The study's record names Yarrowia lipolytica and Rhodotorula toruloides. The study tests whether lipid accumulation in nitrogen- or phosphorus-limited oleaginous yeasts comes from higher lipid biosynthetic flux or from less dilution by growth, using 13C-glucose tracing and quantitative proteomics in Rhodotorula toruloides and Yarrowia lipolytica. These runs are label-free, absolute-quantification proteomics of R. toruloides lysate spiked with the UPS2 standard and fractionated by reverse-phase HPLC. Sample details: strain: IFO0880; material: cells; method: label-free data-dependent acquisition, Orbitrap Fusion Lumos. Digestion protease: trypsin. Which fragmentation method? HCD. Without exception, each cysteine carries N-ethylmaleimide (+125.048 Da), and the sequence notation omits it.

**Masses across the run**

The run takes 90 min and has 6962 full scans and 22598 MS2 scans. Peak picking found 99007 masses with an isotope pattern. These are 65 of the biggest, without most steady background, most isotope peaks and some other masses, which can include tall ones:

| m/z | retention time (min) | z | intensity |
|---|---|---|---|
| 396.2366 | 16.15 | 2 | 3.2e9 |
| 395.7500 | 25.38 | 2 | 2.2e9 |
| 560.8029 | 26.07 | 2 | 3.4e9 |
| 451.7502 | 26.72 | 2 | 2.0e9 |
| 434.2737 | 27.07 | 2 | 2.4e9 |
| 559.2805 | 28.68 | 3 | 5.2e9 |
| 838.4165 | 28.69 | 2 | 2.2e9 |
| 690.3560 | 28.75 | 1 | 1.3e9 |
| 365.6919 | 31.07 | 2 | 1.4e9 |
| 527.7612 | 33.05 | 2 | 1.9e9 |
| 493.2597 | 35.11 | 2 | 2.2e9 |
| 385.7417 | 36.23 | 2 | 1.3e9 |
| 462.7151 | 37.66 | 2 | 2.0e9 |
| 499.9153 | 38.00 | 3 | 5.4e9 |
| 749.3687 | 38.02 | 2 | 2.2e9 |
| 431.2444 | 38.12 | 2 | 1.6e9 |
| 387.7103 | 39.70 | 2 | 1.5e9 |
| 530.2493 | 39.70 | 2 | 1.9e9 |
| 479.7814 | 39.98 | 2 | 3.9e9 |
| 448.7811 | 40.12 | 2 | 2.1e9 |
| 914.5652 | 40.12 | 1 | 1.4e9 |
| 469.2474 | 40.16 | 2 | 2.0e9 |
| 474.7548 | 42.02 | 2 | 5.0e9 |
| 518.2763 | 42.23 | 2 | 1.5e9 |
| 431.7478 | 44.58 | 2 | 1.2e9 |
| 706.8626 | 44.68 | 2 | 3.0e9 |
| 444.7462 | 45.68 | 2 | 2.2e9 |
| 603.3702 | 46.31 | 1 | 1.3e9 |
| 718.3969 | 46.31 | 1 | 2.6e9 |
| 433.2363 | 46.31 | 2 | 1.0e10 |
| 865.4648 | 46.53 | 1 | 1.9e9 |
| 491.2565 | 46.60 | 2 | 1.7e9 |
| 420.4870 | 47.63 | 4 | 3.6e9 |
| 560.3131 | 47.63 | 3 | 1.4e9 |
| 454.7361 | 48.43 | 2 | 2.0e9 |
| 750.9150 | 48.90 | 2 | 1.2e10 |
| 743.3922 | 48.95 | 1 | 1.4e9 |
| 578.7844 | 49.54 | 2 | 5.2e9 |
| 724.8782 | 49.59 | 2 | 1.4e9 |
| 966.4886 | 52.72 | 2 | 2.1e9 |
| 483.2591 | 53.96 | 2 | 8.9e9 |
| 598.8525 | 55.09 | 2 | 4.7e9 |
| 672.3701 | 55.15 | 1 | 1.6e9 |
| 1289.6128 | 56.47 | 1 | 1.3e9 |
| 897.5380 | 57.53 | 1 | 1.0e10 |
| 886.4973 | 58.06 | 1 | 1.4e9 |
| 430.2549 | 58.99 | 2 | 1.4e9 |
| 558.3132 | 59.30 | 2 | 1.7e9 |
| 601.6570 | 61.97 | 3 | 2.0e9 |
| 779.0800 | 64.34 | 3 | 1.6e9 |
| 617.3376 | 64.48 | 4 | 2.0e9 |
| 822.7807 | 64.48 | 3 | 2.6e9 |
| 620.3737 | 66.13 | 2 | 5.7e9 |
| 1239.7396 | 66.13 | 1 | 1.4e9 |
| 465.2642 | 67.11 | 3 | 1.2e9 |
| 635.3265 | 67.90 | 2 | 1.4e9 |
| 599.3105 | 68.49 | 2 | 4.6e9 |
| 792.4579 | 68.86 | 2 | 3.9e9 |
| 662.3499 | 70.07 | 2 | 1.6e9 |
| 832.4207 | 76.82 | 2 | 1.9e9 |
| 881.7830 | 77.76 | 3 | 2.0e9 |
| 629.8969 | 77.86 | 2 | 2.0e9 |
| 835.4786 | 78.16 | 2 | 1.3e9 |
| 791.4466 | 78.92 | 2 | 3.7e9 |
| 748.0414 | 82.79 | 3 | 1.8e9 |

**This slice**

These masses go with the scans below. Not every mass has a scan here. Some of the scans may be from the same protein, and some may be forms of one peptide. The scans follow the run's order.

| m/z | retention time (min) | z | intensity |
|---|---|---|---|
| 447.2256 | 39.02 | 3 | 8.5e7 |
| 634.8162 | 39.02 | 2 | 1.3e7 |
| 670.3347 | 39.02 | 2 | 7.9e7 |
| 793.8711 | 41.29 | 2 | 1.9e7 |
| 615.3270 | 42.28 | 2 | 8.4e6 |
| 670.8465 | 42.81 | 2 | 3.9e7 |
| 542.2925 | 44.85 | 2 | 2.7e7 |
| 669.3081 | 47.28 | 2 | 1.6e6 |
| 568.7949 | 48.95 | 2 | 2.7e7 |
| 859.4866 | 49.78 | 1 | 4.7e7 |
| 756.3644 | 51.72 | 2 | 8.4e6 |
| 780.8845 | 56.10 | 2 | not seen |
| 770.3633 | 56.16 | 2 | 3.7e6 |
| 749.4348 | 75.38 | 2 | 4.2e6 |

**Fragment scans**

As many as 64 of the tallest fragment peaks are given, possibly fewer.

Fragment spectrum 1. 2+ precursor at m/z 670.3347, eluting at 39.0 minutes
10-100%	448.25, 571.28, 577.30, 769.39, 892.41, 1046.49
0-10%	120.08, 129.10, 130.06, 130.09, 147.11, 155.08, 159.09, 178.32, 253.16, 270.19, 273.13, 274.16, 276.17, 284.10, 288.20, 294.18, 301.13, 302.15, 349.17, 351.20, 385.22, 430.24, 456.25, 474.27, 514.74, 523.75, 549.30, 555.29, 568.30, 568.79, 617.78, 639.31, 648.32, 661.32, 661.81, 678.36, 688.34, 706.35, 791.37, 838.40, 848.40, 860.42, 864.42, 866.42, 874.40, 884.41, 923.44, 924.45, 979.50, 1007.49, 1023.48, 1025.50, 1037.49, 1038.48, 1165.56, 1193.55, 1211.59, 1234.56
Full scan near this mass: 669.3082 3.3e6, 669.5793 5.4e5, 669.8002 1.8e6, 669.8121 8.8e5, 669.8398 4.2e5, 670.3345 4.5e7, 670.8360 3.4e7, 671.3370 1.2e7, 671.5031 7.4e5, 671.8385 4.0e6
Proposed sequence: ADLRDGYTPGFK, probability 99%
Source protein: proline--tRNA ligase (RHTO0S_13e01662g, A0A061BIG2)
Interpreted peaks: 577.30 -> y10(2+), 448.25 -> y4, 892.41 -> b8, 769.39 -> y7, 1046.49 -> b10, 571.28 -> b5, 1193.55 -> b11, 147.11 -> y1, 120.08 -> immonium F, 294.18 -> y2, 661.32 -> precursor-18(2+), 129.10 -> y1-18, 385.22 -> int(DLR), 874.40 -> b8-18, 884.41 -> y8, 1165.56 -> a11, 130.09 -> y1-17, 864.42 -> a8, 791.37 -> b7, 155.08 -> int(PG), 302.15 -> int(PGF), 456.25 -> b4, 549.30 -> y5, 568.30 -> y10-18(2+), 568.79 -> y10-17(2+), 276.17 -> y2-18, 351.20 -> y3, 523.75 -> b10(2+), 270.19 -> int(LR), 430.24 -> y4-18, 514.74 -> b10-18(2+), 1023.48 -> y9-17
Further peaks fit a co-eluting peptide: NWNGPTGYVSDK/2 at m/z 669.31, with 301.13 -> b2, 349.17 -> y3, 866.42 -> y8, 923.44 -> y9, 1037.49 -> y10

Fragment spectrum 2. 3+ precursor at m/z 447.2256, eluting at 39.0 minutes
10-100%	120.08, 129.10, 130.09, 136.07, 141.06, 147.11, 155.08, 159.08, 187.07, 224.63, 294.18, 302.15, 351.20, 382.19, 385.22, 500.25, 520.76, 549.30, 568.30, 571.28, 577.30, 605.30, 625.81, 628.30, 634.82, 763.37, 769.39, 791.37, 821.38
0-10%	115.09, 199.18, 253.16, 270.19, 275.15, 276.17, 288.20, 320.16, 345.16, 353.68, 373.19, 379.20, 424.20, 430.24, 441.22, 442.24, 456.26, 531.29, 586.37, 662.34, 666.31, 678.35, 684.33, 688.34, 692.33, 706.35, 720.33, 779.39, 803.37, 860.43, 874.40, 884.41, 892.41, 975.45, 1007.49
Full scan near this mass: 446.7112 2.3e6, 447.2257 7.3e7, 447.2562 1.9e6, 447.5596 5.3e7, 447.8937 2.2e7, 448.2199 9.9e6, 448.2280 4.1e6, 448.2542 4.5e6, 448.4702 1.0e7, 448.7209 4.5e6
Same neutral mass as scan 1, at another charge and at about the same time. Recurring here: that scan's b8, y1, y2, y3, y5, y7, y8 and y10(2+).
Proposed sequence: ADLRDGYTPGFK, probability 99%
Source protein: proline--tRNA ligase (RHTO0S_13e01662g, A0A061BIG2)
Interpreted peaks: 577.30 -> y10(2+), 634.82 -> y11(2+), 791.37 -> b7, 224.63 -> y4(2+), 136.07 -> immonium Y, 351.20 -> y3, 628.30 -> b6, 385.22 -> int(DLR), 294.18 -> y2, 763.37 -> a7, 625.81 -> y11-18(2+), 155.08 -> int(PG), 147.11 -> y1, 120.08 -> immonium F, 549.30 -> y5, 769.39 -> y7, 129.10 -> y1-18, 302.15 -> int(PGF), 568.30 -> y10-18(2+), 500.25 -> int(DLRD), 187.07 -> b2, 159.08 -> a2, 571.28 -> b5, 520.76 -> y9(2+), 130.09 -> y1-17, 456.26 -> b4, 442.24 -> int(LRDG), 884.41 -> y8, 275.15 -> y5(2+), 270.19 -> int(LR), 892.41 -> b8, 430.24 -> y4-18, 874.40 -> b8-18, 531.29 -> y5-18, 276.17 -> y2-18, 441.22 -> precursor-18(3+)

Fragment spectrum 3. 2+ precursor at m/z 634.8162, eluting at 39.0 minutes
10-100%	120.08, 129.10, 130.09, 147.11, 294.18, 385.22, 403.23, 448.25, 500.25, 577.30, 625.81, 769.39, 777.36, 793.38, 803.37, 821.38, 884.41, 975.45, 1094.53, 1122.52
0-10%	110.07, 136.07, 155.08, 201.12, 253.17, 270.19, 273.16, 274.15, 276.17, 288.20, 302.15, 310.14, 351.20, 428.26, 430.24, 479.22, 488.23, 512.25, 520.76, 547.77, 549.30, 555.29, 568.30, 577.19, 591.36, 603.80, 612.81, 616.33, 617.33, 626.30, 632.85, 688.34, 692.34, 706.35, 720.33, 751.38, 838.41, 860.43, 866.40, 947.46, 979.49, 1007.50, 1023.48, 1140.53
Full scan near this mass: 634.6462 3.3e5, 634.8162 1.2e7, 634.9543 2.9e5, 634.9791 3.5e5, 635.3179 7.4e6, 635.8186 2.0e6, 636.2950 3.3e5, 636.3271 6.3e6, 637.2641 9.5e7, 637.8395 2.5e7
Against scan 1, the neutral mass is about 71.04 Da lighter. The two peak together, so the shorter may have broken off the longer in the ion source. Shared peaks include that scan's y1, y2, y3, y4, y5, y7, y8 and y10(2+). Moved by the same mass: scan 1's b4 to 385.22 (b3 here), b5 to 500.25 (b4 here), b7 to 720.33 (b6 here), b8 to 821.38 (b7 here), b10 to 975.45 (b9 here).
Proposed sequence: DLRDGYTPGFK, probability 99%
Source protein: proline--tRNA ligase (RHTO0S_13e01662g, A0A061BIG2)
Interpreted peaks: 577.30 -> y10(2+), 448.25 -> y4, 821.38 -> b7, 500.25 -> b4, 975.45 -> b9, 769.39 -> y7, 1122.52 -> b10, 147.11 -> y1, 625.81 -> precursor-18(2+), 120.08 -> immonium F, 1094.53 -> a10, 803.37 -> b7-18, 129.10 -> y1-18, 294.18 -> y2, 385.22 -> b3, 130.09 -> y1-17, 884.41 -> y8, 793.38 -> a7, 302.15 -> int(PGF), 720.33 -> b6, 626.30 -> precursor-17(2+), 201.12 -> a2, 155.08 -> int(PG), 351.20 -> y3, 136.07 -> immonium Y, 520.76 -> y9(2+), 488.23 -> b9(2+), 1023.48 -> y9-17, 549.30 -> y5, 430.24 -> y4-18, 276.17 -> y2-18, 568.30 -> y10-18(2+), 947.46 -> a9, 479.22 -> b9-18(2+), 512.25 -> y9-17(2+), 270.19 -> int(LR), 866.40 -> y8-18, 751.38 -> y7-18

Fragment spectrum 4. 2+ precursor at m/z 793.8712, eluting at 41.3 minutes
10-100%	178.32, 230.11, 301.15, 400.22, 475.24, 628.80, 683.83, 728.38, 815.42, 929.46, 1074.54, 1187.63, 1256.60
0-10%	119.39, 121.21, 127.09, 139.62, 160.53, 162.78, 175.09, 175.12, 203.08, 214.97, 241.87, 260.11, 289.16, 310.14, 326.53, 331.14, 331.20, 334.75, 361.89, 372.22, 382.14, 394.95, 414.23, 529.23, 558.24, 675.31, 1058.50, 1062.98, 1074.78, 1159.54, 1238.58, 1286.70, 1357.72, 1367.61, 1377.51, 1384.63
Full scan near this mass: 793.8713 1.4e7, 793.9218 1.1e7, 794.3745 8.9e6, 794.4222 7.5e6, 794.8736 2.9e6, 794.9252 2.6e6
Proposed sequence: AMQPTENSPGVWNR, probability 99%
Source protein: Multifunctional fusion protein (FGENESH: predicted gene_1.180, A0A0K3C438)
Interpreted peaks: 1256.60 -> y11, 683.83 -> y12-18(2+), 628.80 -> y11(2+), 728.38 -> y6, 929.46 -> y8, 815.42 -> y7, 475.24 -> y3, 1159.54 -> y10, 175.09 -> a2, 1058.50 -> y9, 203.08 -> b2, 331.14 -> b3, 289.16 -> y2, 175.12 -> y1, 1238.58 -> y11-18, 260.11 -> int(MQ)

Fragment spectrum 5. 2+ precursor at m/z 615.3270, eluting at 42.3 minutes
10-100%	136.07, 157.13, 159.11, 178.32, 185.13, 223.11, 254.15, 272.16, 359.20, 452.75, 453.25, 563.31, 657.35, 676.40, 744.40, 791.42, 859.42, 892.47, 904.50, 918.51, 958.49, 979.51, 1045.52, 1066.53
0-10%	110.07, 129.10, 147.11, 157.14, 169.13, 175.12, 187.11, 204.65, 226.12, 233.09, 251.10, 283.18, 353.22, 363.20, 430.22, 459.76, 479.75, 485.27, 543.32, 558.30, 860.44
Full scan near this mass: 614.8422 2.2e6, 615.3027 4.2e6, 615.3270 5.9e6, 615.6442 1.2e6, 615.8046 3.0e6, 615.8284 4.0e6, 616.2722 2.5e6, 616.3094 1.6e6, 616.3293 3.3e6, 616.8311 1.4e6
Proposed sequence: ALSVN(+0.98)GGSALPSR, probability 98%
Source protein: ATPase (AAT19DRAFT_16433, A0A2T0A3B3)
Interpreted peaks: 859.42 -> y9, 1045.52 -> y11, 157.13 -> a2, 254.15 -> b3-18, 958.49 -> y10, 744.40 -> y8, 359.20 -> y3, 185.13 -> b2, 159.11 -> int(SV-28), 272.16 -> b3, 353.22 -> b4-18, 479.75 -> y10(2+), 430.22 -> y9(2+), 543.32 -> y5, 187.11 -> int(SV), 175.12 -> y1

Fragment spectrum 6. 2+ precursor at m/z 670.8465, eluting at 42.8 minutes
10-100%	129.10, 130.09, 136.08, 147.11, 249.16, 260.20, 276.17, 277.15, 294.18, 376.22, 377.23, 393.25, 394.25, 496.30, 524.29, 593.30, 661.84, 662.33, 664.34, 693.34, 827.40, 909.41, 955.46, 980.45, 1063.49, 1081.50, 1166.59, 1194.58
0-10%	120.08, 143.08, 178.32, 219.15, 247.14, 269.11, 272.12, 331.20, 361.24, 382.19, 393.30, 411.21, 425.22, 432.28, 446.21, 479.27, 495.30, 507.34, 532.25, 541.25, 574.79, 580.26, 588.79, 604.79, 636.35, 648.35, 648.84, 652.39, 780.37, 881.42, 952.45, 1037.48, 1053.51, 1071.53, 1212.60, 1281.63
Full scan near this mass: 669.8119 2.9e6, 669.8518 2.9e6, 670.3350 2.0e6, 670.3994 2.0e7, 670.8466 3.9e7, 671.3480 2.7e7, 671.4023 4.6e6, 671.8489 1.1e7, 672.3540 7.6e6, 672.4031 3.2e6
Proposed sequence: REMYLSEATLK, probability 99%
Source protein: Protein mago nashi (FGENESH: predicted gene_7.502, A0A0K3CM30)
Interpreted peaks: 147.11 -> y1, 1081.50 -> b9, 1194.58 -> b10, 661.84 -> precursor-18(2+), 129.10 -> y1-18, 909.41 -> b7, 980.45 -> b8, 1063.49 -> b9-18, 260.20 -> y2, 130.09 -> y1-17, 662.33 -> precursor-17(2+), 1166.59 -> y10-18, 136.08 -> immonium Y, 693.34 -> b5, 361.24 -> y3, 432.28 -> y4, 1053.51 -> a9, 532.25 -> b9-18(2+), 541.25 -> b9(2+), 780.37 -> b6, 952.45 -> a8, 446.21 -> b7-18(2+), 881.42 -> a7, 588.79 -> b10-18(2+), 648.35 -> y6, 580.26 -> b4

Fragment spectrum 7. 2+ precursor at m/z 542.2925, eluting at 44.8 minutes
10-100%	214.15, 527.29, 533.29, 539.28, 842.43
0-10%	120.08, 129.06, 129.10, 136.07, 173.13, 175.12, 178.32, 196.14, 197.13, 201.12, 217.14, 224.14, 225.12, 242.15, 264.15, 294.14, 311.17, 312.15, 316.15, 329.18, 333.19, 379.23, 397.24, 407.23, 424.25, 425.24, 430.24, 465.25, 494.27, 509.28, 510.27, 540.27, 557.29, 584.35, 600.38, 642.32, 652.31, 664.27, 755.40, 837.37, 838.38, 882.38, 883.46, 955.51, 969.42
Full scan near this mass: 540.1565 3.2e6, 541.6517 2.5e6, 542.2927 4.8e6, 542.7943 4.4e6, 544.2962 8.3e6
Proposed sequence: QISLDPPGTR, probability 99%
Source protein: FHA domain-containing protein (FGENESH: predicted gene_13.219, A0A0K3CNH3)
Interpreted peaks: 527.29 -> y5, 533.29 -> precursor-18(2+), 842.43 -> y8, 214.15 -> a2, 539.28 -> b5-18, 264.15 -> y5(2+), 642.32 -> y6, 316.15 -> int(SLD), 242.15 -> b2, 430.24 -> y4, 224.14 -> b2-18, 173.13 -> int(IS-28), 312.15 -> b3-17, 311.17 -> b3-18, 201.12 -> int(IS), 540.27 -> b5-17, 755.40 -> y7, 175.12 -> y1, 509.28 -> y5-18, 329.18 -> b3, 557.29 -> b5, 424.25 -> b4-18, 510.27 -> y5-17, 225.12 -> b2-17, 425.24 -> b4-17, 333.19 -> y3, 955.51 -> y9

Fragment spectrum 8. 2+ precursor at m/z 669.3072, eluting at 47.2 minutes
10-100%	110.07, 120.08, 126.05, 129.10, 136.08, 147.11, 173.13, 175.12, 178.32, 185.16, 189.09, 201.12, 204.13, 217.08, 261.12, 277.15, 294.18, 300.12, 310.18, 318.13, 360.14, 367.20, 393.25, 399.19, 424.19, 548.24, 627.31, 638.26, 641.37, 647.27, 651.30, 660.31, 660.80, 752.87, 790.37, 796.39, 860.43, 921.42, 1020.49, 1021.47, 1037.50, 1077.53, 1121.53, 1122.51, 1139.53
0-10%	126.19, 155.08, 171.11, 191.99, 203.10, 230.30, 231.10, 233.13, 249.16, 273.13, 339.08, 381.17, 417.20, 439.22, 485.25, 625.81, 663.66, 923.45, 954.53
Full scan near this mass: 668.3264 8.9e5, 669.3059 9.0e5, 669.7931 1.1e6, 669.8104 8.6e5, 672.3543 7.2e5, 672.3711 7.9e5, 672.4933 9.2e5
Proposed sequence: SETVMYPYYGK, probability 99%
Source protein: proline--tRNA ligase (RHTO0S_13e01662g, A0A061BIG2)
Interpreted peaks: 627.31 -> y5, 921.42 -> y7, 790.37 -> y6, 300.12 -> b3-18, 217.08 -> b2, 1121.53 -> y9, 189.09 -> a2, 367.20 -> y3, 173.13 -> int(TV-28), 1020.49 -> y8, 318.13 -> b3, 660.80 -> precursor-17(2+), 399.19 -> b4-18, 129.10 -> y1-18, 147.11 -> y1, 660.31 -> precursor-18(2+), 136.08 -> immonium Y, 204.13 -> y2, 261.12 -> int(YP), 201.12 -> int(TV), 548.24 -> b5, 424.19 -> int(YPY), 417.20 -> b4, 231.10 -> int(ET), 233.13 -> int(YP-28), 203.10 -> int(ET-28)

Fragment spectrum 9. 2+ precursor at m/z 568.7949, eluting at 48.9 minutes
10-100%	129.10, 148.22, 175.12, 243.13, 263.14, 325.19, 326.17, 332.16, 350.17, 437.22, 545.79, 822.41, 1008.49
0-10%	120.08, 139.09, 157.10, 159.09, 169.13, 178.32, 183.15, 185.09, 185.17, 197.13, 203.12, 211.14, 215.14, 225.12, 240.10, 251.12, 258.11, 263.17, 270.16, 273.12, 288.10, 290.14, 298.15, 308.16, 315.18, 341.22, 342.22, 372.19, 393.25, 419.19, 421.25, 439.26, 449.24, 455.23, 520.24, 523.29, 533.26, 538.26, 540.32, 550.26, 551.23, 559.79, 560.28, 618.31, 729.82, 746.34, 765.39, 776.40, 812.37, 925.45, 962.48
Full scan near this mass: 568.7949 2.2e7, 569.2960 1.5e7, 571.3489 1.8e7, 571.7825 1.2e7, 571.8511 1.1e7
Proposed sequence: KWGFTNLDR, probability 95%
Source protein: Uncharacterized protein (YALI1_D16249g, A0A1D8NEG7, Yarrowia lipolytica)
Interpreted peaks: 1008.49 -> y8, 822.41 -> y7, 175.12 -> y1, 560.28 -> precursor-17(2+), 298.15 -> b2-17, 962.48 -> b8, 159.09 -> immonium W, 120.08 -> immonium F, 618.31 -> y5, 765.39 -> y6, 273.12 -> y2-17, 315.18 -> b2, 290.14 -> y2, 559.79 -> precursor-18(2+)

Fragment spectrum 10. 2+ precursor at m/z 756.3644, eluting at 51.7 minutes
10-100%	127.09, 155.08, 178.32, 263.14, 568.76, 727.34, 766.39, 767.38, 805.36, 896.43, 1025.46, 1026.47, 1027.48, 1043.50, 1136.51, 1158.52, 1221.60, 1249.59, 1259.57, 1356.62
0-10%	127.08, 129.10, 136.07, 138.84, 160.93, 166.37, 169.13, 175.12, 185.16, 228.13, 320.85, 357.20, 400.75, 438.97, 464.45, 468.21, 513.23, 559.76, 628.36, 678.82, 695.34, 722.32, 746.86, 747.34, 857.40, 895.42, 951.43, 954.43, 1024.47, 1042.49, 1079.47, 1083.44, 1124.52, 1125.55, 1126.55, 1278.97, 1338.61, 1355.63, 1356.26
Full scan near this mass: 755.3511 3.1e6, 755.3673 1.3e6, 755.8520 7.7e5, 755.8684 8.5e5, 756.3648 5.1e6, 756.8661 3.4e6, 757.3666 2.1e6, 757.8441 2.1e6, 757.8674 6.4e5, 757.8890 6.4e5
Proposed sequence: GVHGGEGQTQQGLPF, probability 90%
Source protein: FHA domain-containing protein (FGENESH: predicted gene_13.219, A0A0K3CNH3)
Interpreted peaks: 263.14 -> y2, 1249.59 -> b13, 1221.60 -> a13, 1136.51 -> b12, 568.76 -> b12(2+), 805.36 -> b9-18, 1355.63 -> y13, 1338.61 -> y13-17, 951.43 -> b10, 722.32 -> b8, 129.10 -> a2

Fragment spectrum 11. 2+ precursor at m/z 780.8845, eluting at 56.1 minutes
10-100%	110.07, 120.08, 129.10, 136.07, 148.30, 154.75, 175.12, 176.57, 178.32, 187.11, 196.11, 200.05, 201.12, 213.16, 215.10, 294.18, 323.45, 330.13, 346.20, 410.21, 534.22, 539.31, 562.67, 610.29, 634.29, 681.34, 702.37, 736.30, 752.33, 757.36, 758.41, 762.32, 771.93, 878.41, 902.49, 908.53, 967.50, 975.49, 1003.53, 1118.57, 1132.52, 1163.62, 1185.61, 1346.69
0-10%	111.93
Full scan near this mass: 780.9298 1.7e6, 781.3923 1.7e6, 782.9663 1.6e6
Proposed sequence: DVDLDTTVYGAVHR, probability 99%
Source protein: HECT-type E3 ubiquitin transferase (FGENESH: predicted gene_1.791, A0A0K3C8X7)
Interpreted peaks: 702.37 -> y6, 1118.57 -> y10, 330.13 -> b3, 1003.53 -> y9, 175.12 -> y1, 136.07 -> immonium Y, 902.49 -> y8, 215.10 -> b2, 1132.52 -> b11-18, 539.31 -> y5, 187.11 -> a2, 1346.69 -> y12, 110.07 -> immonium H

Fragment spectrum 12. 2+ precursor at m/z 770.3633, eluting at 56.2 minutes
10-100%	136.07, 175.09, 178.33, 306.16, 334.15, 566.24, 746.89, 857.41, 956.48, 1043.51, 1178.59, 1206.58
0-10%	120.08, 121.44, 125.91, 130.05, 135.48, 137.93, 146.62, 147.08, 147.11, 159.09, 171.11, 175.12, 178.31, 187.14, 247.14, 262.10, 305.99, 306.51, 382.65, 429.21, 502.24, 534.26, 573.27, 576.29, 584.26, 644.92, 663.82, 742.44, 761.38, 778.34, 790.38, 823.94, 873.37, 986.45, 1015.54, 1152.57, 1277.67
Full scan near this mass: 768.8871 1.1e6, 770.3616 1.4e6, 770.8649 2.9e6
Proposed sequence: FWYSVPQEQAER, probability 90%
Source protein: [histone H3]-trimethyl-L-lysine(9) demethylase (FGENESH: predicted gene_4.59, A0A0K3CCW9)
Interpreted peaks: 857.41 -> y7, 1206.58 -> y10, 334.15 -> b2, 1043.51 -> y9, 306.16 -> a2, 566.24 -> b4-18, 136.07 -> immonium Y, 956.48 -> y8, 120.08 -> immonium F, 175.12 -> y1, 584.26 -> b4, 159.09 -> immonium W, 429.21 -> y7(2+)

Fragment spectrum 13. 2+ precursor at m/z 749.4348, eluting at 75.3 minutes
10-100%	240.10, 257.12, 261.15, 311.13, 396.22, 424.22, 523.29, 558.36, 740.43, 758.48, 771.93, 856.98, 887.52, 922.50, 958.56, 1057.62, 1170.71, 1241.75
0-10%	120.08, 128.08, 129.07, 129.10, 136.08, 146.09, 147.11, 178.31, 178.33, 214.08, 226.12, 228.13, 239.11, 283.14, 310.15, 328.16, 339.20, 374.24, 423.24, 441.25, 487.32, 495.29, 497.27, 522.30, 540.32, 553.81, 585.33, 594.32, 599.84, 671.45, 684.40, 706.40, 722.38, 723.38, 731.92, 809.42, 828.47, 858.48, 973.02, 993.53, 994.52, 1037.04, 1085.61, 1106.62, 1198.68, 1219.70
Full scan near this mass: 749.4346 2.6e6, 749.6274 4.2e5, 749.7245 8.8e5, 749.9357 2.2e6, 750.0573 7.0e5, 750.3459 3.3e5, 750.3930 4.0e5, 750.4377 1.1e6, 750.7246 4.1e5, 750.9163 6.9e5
Proposed sequence: QQALVAESIALLNK, probability 99%
Source protein: Chitin synthase activator (AAT19DRAFT_11639, A0A2S9ZW51)
Interpreted peaks: 740.43 -> precursor-18(2+), 958.56 -> y9, 311.13 -> b3-17, 1057.62 -> y10, 424.22 -> b4-17, 1241.75 -> y12, 887.52 -> y8, 1170.71 -> y11, 240.10 -> b2-17, 257.12 -> b2, 523.29 -> b5-17, 261.15 -> y2, 922.50 -> b9-18, 758.48 -> y7, 558.36 -> y5, 328.16 -> b3, 374.24 -> y3, 993.53 -> b10-18, 487.32 -> y4, 1106.62 -> b11-18, 310.15 -> b3-18, 441.25 -> b4, 423.24 -> b4-18, 239.11 -> b2-18, 129.10 -> y1-18, 540.32 -> b5, 671.45 -> y6, 522.30 -> b5-18, 147.11 -> y1, 1219.70 -> b12-18, 809.42 -> b8-18, 594.32 -> b6-17, 722.38 -> b7-18, 228.13 -> int(LN), 994.52 -> b10-17

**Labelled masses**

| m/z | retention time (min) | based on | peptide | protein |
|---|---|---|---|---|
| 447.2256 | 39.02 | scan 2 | ADLRDGYTPGFK | proline--tRNA ligase (A0A061BIG2) |
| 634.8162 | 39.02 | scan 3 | DLRDGYTPGFK | proline--tRNA ligase (A0A061BIG2) |
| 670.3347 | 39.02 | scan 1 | ADLRDGYTPGFK | proline--tRNA ligase (A0A061BIG2) |
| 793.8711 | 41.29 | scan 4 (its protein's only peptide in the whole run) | AMQPTENSPGVWNR | Multifunctional fusion protein (A0A0K3C438) (rests on one peptide) |
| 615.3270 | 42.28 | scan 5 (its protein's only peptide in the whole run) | ALSVN(+0.98)GGSALPSR | ATPase (A0A2T0A3B3) (rests on one peptide) |
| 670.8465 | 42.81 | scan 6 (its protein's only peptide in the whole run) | REMYLSEATLK | Protein mago nashi (A0A0K3CM30) (rests on one peptide) |
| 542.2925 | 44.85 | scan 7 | QISLDPPGTR | FHA domain-containing protein (A0A0K3CNH3) |
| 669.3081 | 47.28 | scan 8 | SETVMYPYYGK | proline--tRNA ligase (A0A061BIG2) |
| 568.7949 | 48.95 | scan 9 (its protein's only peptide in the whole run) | KWGFTNLDR | Uncharacterized protein (A0A1D8NEG7) (rests on one peptide) |
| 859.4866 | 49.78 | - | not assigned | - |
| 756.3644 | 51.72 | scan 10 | GVHGGEGQTQQGLPF | FHA domain-containing protein (A0A0K3CNH3) |
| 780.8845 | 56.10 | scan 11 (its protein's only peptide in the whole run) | DVDLDTTVYGAVHR | HECT-type E3 ubiquitin transferase (A0A0K3C8X7) (rests on one peptide) |
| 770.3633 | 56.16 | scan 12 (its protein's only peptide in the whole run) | FWYSVPQEQAER | [histone H3]-trimethyl-L-lysine(9) demethylase (A0A0K3CCW9) (rests on one peptide) |
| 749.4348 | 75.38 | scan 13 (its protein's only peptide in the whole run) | QQALVAESIALLNK | Chitin synthase activator (A0A2S9ZW51) (rests on one peptide) |

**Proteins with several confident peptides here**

- Scans 1, 2, 3 and 8: 3 peptides of proline--tRNA ligase (RHTO0S_13e01662g, A0A061BIG2). These scans cover residues 316-326 and 538-549 of its 711 residues.
- Scans 7 and 10: 2 peptides of FHA domain-containing protein (FGENESH: predicted gene_13.219, A0A0K3CNH3). These scans cover residues 100-109 and 741-755 of its 778 residues.